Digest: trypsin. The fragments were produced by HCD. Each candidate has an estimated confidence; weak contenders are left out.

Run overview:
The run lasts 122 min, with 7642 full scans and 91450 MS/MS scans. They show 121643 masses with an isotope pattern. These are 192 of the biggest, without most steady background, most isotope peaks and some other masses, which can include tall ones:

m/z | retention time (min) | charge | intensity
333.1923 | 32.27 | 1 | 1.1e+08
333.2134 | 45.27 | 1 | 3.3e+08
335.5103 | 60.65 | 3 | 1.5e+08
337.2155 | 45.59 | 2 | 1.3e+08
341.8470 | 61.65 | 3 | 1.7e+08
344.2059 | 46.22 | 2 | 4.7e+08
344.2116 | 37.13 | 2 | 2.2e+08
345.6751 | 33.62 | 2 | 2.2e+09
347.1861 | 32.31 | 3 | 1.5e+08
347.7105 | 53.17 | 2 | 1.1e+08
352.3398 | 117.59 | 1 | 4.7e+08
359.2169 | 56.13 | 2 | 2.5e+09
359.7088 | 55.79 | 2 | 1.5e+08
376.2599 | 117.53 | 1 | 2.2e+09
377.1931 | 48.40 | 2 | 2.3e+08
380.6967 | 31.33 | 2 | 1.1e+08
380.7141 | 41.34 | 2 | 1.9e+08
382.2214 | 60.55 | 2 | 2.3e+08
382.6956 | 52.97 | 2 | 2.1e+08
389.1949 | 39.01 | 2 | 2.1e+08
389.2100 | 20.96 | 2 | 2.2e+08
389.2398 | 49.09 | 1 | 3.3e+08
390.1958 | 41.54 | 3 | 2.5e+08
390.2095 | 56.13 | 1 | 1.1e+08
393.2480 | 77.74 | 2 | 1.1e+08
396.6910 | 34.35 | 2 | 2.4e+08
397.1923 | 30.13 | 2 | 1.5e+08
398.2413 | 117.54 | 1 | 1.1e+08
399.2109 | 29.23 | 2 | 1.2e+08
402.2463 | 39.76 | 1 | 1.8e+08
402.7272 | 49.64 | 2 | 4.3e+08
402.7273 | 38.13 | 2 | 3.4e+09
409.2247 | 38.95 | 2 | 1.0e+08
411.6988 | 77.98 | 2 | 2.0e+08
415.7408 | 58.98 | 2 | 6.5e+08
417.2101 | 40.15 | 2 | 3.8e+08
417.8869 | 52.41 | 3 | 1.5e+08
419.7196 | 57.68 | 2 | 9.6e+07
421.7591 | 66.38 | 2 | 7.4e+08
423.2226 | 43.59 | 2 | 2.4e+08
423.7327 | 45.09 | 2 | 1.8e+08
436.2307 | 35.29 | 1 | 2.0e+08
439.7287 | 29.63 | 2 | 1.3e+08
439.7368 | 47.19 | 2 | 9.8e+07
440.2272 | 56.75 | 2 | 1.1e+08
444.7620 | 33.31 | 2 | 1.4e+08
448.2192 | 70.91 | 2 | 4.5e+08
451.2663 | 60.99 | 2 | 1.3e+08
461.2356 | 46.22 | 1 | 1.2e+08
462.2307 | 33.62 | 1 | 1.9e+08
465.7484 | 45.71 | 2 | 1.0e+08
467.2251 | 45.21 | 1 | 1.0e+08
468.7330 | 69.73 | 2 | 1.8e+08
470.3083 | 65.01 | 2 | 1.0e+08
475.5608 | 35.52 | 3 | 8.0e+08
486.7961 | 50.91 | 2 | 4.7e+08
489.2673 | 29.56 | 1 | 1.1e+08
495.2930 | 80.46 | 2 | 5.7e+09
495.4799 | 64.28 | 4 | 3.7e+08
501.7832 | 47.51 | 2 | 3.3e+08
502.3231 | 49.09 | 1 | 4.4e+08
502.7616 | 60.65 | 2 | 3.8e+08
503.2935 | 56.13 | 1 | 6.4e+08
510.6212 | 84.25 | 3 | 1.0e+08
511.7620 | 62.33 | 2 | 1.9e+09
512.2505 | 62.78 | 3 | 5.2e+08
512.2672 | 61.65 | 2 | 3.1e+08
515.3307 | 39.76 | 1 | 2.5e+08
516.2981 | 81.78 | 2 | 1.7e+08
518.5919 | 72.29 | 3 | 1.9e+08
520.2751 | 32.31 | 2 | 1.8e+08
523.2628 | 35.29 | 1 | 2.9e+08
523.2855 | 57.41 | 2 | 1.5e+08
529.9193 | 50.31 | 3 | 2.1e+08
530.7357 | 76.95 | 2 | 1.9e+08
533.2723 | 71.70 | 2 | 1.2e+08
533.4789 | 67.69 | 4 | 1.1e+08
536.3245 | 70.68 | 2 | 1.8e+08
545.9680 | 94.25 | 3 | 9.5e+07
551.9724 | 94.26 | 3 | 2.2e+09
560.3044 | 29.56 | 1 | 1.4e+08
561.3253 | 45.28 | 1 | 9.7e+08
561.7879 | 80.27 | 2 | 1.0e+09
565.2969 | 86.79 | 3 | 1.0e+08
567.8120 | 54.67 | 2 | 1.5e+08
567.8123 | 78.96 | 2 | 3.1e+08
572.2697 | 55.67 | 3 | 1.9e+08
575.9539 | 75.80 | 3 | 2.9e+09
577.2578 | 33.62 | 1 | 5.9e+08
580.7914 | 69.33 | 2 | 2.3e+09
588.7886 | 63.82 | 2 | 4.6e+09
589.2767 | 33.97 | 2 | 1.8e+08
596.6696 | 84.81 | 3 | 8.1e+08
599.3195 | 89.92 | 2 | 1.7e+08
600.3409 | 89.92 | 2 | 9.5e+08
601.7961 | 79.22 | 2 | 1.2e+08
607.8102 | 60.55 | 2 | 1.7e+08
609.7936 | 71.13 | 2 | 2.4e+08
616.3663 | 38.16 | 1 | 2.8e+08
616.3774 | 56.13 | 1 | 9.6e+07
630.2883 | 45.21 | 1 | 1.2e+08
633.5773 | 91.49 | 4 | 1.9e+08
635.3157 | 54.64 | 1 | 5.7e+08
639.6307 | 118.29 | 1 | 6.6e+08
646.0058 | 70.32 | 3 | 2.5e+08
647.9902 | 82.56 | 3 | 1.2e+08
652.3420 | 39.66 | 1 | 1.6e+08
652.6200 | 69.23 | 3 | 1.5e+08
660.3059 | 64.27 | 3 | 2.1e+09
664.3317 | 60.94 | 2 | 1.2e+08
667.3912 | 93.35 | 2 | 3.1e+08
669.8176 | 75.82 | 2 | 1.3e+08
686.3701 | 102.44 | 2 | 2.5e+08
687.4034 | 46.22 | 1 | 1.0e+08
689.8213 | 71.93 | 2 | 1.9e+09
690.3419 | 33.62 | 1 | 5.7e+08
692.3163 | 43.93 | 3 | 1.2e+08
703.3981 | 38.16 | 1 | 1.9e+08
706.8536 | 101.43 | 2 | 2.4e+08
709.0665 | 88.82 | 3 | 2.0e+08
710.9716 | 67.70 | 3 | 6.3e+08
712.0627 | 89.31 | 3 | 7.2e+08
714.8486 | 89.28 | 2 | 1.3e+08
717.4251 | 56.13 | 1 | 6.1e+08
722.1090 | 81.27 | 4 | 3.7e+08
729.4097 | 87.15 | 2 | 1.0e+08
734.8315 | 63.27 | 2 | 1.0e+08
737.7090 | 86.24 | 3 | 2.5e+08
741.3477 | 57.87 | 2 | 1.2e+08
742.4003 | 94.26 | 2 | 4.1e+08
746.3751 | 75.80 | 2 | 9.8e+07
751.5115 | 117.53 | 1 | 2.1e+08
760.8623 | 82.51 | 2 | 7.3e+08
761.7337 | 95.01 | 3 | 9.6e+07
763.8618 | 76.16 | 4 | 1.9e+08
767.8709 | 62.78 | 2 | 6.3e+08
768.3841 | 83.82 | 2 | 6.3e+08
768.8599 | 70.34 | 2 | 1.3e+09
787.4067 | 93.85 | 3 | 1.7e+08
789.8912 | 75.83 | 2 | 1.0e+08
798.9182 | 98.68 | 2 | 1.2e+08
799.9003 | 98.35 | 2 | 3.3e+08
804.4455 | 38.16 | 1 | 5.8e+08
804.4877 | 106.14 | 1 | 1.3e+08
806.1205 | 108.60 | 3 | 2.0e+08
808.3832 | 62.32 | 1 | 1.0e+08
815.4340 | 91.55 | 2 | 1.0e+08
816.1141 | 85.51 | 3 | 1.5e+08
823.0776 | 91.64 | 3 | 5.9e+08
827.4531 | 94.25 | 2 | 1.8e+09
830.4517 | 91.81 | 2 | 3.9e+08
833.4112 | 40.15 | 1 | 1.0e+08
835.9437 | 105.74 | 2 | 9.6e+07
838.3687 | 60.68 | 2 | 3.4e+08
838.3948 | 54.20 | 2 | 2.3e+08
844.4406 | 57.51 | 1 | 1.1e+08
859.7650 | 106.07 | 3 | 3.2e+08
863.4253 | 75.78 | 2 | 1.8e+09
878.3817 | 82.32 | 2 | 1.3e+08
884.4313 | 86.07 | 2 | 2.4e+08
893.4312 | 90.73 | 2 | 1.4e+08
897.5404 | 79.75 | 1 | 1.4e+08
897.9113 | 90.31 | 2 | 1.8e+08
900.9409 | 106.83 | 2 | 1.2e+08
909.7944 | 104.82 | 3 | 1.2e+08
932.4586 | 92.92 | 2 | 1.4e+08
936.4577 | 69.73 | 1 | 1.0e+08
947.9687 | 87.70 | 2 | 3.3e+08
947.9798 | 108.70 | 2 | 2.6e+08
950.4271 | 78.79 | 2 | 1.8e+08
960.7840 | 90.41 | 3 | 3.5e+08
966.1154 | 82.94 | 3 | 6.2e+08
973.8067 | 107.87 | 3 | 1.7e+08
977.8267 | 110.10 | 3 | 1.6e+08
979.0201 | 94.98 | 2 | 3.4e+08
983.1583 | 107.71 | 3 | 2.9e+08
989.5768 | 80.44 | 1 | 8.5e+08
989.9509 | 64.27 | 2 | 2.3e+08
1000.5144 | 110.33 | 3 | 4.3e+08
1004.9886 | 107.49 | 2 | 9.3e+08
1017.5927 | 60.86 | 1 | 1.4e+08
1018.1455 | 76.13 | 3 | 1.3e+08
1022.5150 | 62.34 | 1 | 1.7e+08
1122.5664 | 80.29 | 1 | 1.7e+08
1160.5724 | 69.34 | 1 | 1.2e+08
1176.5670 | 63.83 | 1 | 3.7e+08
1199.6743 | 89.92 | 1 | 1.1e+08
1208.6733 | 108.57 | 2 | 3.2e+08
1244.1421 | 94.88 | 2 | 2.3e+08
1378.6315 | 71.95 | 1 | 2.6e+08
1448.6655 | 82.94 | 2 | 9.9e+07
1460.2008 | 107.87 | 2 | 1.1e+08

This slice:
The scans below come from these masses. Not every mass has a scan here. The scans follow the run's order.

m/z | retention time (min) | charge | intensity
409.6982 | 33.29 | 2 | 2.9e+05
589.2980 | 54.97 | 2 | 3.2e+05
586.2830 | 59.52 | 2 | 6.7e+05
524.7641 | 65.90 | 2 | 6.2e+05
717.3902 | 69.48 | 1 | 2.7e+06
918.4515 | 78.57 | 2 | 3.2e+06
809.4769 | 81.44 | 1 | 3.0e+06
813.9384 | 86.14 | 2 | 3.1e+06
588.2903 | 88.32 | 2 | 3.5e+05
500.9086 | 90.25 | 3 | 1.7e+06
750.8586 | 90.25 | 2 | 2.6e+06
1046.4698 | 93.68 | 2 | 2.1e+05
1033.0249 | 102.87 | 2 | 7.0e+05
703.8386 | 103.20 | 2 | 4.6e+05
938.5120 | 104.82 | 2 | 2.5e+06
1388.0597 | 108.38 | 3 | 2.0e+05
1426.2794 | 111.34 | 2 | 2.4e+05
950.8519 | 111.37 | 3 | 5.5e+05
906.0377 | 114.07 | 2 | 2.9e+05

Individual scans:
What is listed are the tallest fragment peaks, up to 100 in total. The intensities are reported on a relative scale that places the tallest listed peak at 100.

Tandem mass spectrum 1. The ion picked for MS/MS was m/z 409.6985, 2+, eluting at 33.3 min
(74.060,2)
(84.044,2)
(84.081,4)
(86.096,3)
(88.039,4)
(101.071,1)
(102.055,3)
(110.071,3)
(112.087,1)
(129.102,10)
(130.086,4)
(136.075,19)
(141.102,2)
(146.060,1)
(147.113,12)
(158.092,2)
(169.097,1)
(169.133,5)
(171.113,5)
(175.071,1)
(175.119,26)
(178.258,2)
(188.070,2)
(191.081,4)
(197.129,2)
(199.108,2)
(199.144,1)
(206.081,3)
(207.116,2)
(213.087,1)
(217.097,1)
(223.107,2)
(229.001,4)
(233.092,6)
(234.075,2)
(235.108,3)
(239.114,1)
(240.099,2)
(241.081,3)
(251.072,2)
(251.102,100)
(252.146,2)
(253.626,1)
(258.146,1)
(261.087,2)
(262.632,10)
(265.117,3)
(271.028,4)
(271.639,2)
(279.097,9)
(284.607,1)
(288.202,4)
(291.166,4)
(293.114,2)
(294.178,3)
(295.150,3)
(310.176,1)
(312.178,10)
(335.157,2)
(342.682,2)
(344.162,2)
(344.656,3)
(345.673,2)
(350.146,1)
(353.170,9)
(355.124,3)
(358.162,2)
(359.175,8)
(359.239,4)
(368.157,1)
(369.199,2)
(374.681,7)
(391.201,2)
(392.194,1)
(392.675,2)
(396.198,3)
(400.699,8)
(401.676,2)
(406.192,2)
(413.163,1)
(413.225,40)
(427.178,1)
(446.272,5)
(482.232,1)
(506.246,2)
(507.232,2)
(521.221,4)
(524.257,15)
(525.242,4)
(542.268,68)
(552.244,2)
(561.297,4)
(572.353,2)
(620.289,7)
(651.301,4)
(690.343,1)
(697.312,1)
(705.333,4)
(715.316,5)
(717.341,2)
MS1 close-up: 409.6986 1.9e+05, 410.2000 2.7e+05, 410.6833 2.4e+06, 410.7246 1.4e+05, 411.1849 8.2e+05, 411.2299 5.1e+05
Peak labels: y1 +K 147.113, y3 +SG 291.166, y4 +D 406.192, y5 +D 521.221, y6 +V 620.289, y7 +P 717.341, y7++ 359.175, b2 +TP 199.108, y1-H2O 129.102, y1-NH3 130.086, a1 74.060, a2 171.113, imm K-NH3 84.081, imm D 88.039
Top candidate: TPVDDSGK
Chance of being right: 90%

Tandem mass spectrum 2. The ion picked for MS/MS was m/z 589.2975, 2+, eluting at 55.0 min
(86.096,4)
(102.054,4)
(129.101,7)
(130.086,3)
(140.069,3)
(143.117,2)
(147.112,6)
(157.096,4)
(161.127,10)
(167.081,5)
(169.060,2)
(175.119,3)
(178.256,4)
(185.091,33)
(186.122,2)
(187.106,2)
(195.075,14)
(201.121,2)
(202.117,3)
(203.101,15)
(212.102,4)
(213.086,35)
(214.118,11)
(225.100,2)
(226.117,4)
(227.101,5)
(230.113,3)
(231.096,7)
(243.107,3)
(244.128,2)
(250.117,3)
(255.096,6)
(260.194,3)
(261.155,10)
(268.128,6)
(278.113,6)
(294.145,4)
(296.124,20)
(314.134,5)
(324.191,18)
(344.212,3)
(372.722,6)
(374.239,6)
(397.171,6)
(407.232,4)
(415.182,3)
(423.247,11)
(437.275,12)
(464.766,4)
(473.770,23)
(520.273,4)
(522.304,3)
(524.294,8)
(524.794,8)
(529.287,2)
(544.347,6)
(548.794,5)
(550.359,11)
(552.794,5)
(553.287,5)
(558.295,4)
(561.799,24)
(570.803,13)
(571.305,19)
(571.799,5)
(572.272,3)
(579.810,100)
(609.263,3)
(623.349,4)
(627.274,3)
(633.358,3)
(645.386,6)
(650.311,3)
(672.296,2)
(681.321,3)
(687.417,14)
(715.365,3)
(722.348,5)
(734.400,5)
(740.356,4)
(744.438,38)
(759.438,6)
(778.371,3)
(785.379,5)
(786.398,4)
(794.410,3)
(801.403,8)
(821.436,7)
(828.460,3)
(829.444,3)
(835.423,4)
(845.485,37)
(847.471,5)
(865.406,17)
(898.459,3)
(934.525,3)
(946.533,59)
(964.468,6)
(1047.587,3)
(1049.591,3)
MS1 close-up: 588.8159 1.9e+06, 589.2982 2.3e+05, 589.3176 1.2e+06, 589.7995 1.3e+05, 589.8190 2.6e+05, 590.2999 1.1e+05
Peak labels: y1 +K 147.112, y2 +M(+15.99) 294.145, y3 +L 407.232, y5 +DQ 650.311, y6 +Q 778.371, y7 +S 865.406, y8 +V 964.468, b3 +GGV 214.118, y1-H2O 129.101, y1-NH3 130.086, y7-CH4SO 801.403, a3 186.122, imm L/I 86.096
Top candidate: GGVVSQDQLM(+15.99)K
Chance of being right: 90%

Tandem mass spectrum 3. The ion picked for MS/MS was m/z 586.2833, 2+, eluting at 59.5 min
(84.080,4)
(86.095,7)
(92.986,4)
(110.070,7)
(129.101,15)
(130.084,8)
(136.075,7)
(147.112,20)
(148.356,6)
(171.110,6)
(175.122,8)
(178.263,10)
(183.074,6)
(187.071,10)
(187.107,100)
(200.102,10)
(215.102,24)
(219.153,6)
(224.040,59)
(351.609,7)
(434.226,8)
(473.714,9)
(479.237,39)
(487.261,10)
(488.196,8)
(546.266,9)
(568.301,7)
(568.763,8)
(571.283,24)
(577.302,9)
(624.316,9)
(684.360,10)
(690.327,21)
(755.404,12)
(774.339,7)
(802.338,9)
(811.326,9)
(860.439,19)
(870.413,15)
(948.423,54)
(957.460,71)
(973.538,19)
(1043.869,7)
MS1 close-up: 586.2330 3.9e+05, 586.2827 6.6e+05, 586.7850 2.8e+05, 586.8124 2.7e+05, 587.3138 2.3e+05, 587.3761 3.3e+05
Peak labels: y1 +K 147.112, y4 +SAE 434.226, y5 +H 571.283, y6 +I 684.360, y7 +A 755.404, y9 +SD 957.460, y9++ 479.237, b2 +DV 215.102, b5 +SDA 488.196, y1-H2O 129.101, y1-NH3 130.084, a2 187.107, internal DA 187.071, imm K-NH3 84.080, imm L/I 86.095, imm H 110.070
Top candidate: DVSDAIHSAEK
Chance of being right: 99%

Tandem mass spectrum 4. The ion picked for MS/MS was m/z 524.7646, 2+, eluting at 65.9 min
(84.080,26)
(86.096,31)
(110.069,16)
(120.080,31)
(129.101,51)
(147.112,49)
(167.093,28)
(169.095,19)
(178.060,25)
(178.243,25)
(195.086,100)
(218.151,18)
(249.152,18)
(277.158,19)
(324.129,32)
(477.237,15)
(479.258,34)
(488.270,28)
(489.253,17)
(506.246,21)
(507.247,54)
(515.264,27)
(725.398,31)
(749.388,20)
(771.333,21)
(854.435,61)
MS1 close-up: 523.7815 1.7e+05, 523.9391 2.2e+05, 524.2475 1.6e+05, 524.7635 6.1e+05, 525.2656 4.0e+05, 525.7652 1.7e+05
Peak labels: y1 +K 147.112, y2 +A 218.151, y4 +FN 479.258, y6 +FV 725.398, y7 +E 854.435, b2 +GH 195.086, b3 +E 324.129, y1-H2O 129.101, a2 167.093, imm K-NH3 84.080, imm H 110.069, imm F 120.080
Top candidate: GHEFVFNAK
Chance of being right: 99%

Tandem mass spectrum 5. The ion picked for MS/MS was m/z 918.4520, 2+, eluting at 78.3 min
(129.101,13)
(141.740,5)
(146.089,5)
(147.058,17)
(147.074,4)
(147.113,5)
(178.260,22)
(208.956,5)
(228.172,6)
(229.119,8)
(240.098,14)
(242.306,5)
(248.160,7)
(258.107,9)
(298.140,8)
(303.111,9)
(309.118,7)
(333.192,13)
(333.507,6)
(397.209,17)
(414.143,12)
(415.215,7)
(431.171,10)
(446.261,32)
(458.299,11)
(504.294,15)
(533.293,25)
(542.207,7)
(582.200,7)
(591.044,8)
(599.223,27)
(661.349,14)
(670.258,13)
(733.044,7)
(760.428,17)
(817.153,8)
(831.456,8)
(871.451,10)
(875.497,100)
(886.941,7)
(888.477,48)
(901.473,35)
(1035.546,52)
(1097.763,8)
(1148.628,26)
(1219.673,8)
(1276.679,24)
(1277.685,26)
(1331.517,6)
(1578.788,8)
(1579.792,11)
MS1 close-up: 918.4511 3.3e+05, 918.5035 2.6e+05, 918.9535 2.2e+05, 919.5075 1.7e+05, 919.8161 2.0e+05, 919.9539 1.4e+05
Peak labels: y1 +K 147.113, y2 +T 248.160, y4 +PT 446.261, y5 +S 533.293, y6 +Q 661.349, y8 +AV 831.456, y9 +G 888.477, y10 +F 1035.546, y11 +L 1148.628, y12 +A 1219.673, y13 +G 1276.679, y15 +C[+71.0371]Q 1578.788, b2 +EQ 258.107, y1-H2O 129.101, y9-NH3 871.451, b2-H2O 240.098, b3-H2O 414.143, b4-H2O 542.207, b5-H2O 599.223, b6-H2O 670.258, internal QC[+71.0371] 303.111, internal QC[+71.0371]Q 431.171, y13 isotope 1277.685, y15 isotope 1579.792
Top candidate: EQC[+71.0371]QGALFGAVQSPTTK
Chance of being right: 90%

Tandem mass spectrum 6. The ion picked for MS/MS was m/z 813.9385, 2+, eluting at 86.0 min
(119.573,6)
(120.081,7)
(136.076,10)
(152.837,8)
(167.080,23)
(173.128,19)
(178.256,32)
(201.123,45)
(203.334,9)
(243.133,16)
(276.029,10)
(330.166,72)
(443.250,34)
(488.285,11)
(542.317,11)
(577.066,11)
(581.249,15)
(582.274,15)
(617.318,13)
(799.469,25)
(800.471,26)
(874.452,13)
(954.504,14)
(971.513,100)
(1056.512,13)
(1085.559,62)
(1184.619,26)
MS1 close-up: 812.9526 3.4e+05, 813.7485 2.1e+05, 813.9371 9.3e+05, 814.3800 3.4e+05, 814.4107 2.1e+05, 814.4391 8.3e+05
Peak labels: y4 488.285, y5 +E 617.318, y8 +GTV 874.452, y9 +P 971.513, y10 +N 1085.559, y11 +V 1184.619, b2 +SL 201.123, b3 +E 330.166, b4 +L 443.250, b5 +V 542.317, a2 173.128, internal LE 243.133
Top candidate: SLELVNPGTVENLNK
Chance of being right: 99%

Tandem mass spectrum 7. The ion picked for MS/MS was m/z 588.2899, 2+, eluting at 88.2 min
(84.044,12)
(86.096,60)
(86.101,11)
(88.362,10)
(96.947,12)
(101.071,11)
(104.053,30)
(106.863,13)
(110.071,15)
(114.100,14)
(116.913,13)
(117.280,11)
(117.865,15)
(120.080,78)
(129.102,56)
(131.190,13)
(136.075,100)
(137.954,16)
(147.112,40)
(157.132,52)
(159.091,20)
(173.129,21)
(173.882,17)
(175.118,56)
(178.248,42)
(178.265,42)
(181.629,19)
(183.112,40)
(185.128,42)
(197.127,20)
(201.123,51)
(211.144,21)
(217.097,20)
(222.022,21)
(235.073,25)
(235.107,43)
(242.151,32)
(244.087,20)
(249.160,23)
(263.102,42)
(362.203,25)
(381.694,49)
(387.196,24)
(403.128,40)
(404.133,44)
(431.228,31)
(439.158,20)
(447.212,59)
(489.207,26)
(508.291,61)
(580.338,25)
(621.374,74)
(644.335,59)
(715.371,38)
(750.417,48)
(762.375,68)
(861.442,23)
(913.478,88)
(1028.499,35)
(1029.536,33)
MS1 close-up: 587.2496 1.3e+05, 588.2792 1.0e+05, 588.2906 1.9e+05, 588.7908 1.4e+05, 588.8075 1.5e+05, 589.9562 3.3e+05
Peak labels: y1 +R 175.118, y4 +AVY 508.291, y5 +L 621.374, y6 +E 750.417, y7 +Y 913.478, y8 +D 1028.499, b2 +FD 263.102, a2 235.107, imm E-H2O 84.044, imm L/I 86.096, imm F 120.080, imm Y 136.075
Top candidate: FDYELAVYR
Chance of being right: 99%

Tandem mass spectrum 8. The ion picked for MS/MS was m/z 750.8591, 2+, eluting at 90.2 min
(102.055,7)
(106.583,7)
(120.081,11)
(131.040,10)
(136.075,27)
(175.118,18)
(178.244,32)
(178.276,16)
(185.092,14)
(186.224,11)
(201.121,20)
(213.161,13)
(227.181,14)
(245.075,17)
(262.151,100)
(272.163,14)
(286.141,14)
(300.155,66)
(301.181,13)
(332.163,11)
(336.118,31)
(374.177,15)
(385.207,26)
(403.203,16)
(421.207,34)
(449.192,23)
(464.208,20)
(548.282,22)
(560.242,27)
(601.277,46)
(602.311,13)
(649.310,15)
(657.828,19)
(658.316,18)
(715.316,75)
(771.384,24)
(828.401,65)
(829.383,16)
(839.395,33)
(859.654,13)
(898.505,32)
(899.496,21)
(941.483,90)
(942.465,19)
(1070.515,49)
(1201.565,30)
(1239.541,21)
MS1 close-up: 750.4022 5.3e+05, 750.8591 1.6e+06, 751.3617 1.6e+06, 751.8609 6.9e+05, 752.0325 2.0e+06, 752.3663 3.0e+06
Peak labels: y1 +R 175.118, y2 +S 262.151, y4 +SD 464.208, y5 +H 601.277, y6 +N 715.316, y7 +L 828.401, y8 +L 941.483, y9 +E 1070.515, y10 +M 1201.565, y11++ +I 657.828, b3 +ADI 300.155, b5 +ME 560.242, y11-NH3++ 649.310, a3 272.163, internal IME 374.177, imm E 102.055
Top candidate: ADIMELLNHSDSR
Chance of being right: 99%

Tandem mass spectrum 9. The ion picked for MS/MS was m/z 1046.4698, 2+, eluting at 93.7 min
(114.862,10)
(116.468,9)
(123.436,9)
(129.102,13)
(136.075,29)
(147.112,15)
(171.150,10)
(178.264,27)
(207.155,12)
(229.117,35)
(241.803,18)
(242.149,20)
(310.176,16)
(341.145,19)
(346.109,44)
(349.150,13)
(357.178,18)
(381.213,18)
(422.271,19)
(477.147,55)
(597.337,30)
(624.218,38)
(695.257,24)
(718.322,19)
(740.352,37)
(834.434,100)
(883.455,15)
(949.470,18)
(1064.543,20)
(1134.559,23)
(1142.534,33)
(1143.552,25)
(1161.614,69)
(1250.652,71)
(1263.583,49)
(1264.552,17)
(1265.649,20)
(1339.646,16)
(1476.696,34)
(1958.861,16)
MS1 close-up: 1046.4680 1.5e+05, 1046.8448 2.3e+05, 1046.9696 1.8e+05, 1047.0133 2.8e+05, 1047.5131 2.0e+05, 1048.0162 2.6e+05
Peak labels: y1 +K 147.112, y5 597.337, y9 883.455, y14 1250.652, b3 +(+42.01)-MDG 346.109, b4 +M 477.147, b5 +F 624.218, b6 +A 695.257, y1-H2O 129.102
Top candidate: (+42.01)-MDGMFAM(+15.99)PGAAAGAASPQQPK
Chance of being right: 90%

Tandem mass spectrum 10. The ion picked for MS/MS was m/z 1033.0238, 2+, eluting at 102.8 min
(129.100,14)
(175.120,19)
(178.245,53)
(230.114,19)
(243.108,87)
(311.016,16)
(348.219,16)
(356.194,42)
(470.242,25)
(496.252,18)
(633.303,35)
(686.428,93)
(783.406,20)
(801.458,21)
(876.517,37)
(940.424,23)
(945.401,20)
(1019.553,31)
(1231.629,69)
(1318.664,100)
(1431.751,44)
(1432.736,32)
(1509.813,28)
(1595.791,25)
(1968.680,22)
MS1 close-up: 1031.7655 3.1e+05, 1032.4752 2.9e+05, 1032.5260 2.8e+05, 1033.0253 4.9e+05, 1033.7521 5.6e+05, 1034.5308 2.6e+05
Peak labels: no ion series assigned
Top candidate: none found

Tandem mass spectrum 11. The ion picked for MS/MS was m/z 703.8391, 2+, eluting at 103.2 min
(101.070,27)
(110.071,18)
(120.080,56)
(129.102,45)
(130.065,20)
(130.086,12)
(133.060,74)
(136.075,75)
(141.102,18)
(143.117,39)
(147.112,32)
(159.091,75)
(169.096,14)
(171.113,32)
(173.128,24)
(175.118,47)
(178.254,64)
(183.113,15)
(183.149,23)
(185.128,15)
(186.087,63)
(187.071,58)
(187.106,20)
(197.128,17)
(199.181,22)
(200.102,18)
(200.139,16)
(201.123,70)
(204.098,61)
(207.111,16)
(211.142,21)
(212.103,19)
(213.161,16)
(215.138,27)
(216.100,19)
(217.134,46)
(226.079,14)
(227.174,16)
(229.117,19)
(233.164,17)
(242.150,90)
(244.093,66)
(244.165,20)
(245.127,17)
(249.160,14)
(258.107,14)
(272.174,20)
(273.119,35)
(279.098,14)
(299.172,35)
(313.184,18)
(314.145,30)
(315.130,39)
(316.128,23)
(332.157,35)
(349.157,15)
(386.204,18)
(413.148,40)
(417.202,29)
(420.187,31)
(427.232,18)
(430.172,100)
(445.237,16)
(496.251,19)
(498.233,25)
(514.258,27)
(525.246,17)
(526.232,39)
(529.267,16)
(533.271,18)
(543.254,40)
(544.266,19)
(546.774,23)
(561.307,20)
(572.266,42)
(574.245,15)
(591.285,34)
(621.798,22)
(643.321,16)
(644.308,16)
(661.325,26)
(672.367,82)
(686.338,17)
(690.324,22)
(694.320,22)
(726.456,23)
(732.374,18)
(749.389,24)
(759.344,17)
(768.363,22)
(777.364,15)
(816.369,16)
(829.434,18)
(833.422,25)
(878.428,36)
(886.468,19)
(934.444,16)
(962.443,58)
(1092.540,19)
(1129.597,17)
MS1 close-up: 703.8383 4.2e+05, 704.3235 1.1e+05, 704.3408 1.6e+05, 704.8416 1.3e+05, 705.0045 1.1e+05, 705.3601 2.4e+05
Peak labels: y1 +N 133.060, y2 +A 204.098, y3 +Q 332.157, y4 +L 445.237, b2 +QD 244.093, b3 +W 430.172, b4 +I 543.254, b5 +F 690.324, b6 +S 777.364, b8 +GQ 962.443, y2-H2O 186.087, y2-NH3 187.071, y3-H2O 314.145, y3-NH3 315.130, y4-H2O 427.232, b2-H2O 226.079, b3-NH3 413.148, b4-H2O 525.246, b4-NH3 526.232, b6-H2O 759.344, b7-H2O 816.369, a1 101.070, a2 216.100, a8 934.444, internal SGQ 273.119, internal GQL 299.172, internal SGQL 386.204, internal FSGQ 420.187, imm F 120.080, imm W 159.091
Top candidate: QDWIFSGQLQAN
Chance of being right: 99%

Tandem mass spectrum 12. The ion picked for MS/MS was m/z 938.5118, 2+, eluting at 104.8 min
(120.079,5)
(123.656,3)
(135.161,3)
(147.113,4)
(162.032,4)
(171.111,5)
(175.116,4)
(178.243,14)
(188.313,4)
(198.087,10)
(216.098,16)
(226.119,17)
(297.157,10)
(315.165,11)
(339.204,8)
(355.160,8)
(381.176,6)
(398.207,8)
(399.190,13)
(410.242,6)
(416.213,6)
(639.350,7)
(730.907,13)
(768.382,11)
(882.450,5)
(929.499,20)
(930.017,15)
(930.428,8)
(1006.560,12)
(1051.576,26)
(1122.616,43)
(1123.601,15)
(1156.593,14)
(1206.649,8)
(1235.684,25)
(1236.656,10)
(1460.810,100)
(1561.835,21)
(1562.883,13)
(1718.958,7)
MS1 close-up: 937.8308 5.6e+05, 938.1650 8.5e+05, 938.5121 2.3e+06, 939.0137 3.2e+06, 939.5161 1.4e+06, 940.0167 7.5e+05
Peak labels: y1 +R 175.116, y5 639.350, y6 +E 768.382, y9 +LGL 1051.576, y10 +A 1122.616, y11 +L 1235.684, y13 +PQ 1460.810, y13++ 730.907, y14 +T 1561.835, b2 +QS 216.098, b3 +V 315.165, b4 +T 416.213, b2-H2O 198.087, b3-H2O 297.157, b4-H2O 398.207, b4-NH3 399.190, precursor-H2O++ 929.499, precursor-NH3++ 930.017, internal LG 171.111, internal PQ 226.119, internal PQL 339.204, internal PQLA 410.242
Top candidate: QSVTPQLALGLETLYSR
Chance of being right: 99%

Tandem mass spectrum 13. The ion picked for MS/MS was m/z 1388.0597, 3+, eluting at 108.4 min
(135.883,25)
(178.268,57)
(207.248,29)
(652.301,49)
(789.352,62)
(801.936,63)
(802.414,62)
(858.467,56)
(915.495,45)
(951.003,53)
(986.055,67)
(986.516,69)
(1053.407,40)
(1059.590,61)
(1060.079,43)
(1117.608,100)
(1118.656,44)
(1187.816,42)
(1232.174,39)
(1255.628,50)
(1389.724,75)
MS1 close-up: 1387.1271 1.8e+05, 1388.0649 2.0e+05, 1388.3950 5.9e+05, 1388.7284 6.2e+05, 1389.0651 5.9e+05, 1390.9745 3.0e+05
Peak labels: y9 1117.608, b6 652.301, b7 +H 789.352, b11 1255.628, b15++ 858.467
Top candidate: LASDHQHPQLQPIHILAAFIETPEDGSVPYLQNLIEK
Chance of being right: 60%

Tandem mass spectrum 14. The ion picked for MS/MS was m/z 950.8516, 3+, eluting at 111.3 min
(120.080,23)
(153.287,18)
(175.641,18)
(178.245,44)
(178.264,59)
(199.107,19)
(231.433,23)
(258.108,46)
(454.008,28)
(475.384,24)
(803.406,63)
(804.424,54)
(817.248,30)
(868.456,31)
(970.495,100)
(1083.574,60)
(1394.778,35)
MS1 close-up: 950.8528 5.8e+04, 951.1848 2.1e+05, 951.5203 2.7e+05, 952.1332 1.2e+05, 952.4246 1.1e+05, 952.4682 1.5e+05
Peak labels: y9 970.495, y10 +L 1083.574, y13 +PTL 1394.778, b10 868.456, internal AGE 258.108, imm F 120.080
Top candidate: QIIAGEGAGALLTGFGPTLLGYSIQGAFK
Chance of being right: 60%

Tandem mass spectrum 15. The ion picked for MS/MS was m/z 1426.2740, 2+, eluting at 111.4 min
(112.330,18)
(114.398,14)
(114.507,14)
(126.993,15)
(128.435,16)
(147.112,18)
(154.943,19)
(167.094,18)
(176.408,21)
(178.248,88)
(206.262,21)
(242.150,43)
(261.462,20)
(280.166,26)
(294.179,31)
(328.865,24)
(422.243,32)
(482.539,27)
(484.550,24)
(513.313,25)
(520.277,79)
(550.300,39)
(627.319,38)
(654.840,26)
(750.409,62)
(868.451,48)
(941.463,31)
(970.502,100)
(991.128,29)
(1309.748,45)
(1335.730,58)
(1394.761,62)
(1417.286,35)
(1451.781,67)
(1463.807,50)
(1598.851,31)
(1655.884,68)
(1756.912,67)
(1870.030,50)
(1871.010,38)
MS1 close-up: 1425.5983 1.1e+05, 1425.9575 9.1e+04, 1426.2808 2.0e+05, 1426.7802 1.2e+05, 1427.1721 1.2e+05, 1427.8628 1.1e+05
Peak labels: y1 +K 147.112, y2 +F 294.179, y4 +GA 422.243, y5 +Q 550.300, y7 +SI 750.409, y9 +GY 970.502, y13 1394.761, y14 +G 1451.781, y15 +F 1598.851, y16 +G 1655.884, y17 +T 1756.912, y18 +L 1870.030, b2 +QI 242.150, b10 868.451, precursor-NH3++ 1417.286
Top candidate: QIIAGEGAGALLTGFGPTLLGYSIQGAFK picked at isotope +1
Chance of being right: 98%

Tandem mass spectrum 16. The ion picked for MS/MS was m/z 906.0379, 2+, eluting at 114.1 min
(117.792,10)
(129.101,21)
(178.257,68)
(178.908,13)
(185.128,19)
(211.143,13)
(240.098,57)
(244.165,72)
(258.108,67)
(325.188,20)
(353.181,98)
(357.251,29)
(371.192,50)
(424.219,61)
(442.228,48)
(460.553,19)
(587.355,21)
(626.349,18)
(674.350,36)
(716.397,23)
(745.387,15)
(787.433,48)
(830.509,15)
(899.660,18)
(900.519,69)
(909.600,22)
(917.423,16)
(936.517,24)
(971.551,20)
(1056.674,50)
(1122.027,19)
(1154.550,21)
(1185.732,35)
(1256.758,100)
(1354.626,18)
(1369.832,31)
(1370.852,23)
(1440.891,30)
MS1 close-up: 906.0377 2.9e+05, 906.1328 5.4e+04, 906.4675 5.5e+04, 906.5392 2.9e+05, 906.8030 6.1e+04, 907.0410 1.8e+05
Peak labels: y2 +PK 244.165, y3 +I 357.251, y9 909.600, y10 +F 1056.674, y11 +E 1185.732, y12 +A 1256.758, y13 +I 1369.832, y14 +A 1440.891, b2 +EQ 258.108, b3 +L 371.192, b4 +A 442.228, b6 +IA 626.349, y1-H2O 129.101, b2-H2O 240.098, b3-H2O 353.181, b4-H2O 424.219, internal LA 185.128, internal IP 211.143
Top candidate: EQLAIAEFAAALLIIPK
Chance of being right: 99%

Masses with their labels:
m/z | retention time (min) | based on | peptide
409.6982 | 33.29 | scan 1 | TPVDDSGK
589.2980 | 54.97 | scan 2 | GGVVSQDQLM(+15.99)K
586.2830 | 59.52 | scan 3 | DVSDAIHSAEK
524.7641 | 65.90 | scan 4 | GHEFVFNAK
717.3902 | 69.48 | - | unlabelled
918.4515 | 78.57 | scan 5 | EQC[+71.0371]QGALFGAVQSPTTK
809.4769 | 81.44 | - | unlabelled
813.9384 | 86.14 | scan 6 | SLELVNPGTVENLNK
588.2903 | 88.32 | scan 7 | FDYELAVYR
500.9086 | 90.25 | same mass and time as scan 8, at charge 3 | ADIMELLNHSDSR
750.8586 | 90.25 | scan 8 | ADIMELLNHSDSR
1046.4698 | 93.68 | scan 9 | (+42.01)-MDGMFAM(+15.99)PGAAAGAASPQQPK
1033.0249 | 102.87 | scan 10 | unlabelled
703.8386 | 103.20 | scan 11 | QDWIFSGQLQAN
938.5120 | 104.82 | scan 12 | QSVTPQLALGLETLYSR
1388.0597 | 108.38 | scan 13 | LASDHQHPQLQPIHILAAFIETPEDGSVPYLQNLIEK (uncertain)
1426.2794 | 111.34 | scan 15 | QIIAGEGAGALLTGFGPTLLGYSIQGAFK picked at isotope +1
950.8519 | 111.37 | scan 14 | QIIAGEGAGALLTGFGPTLLGYSIQGAFK (uncertain)
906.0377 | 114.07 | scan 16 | EQLAIAEFAAALLIIPK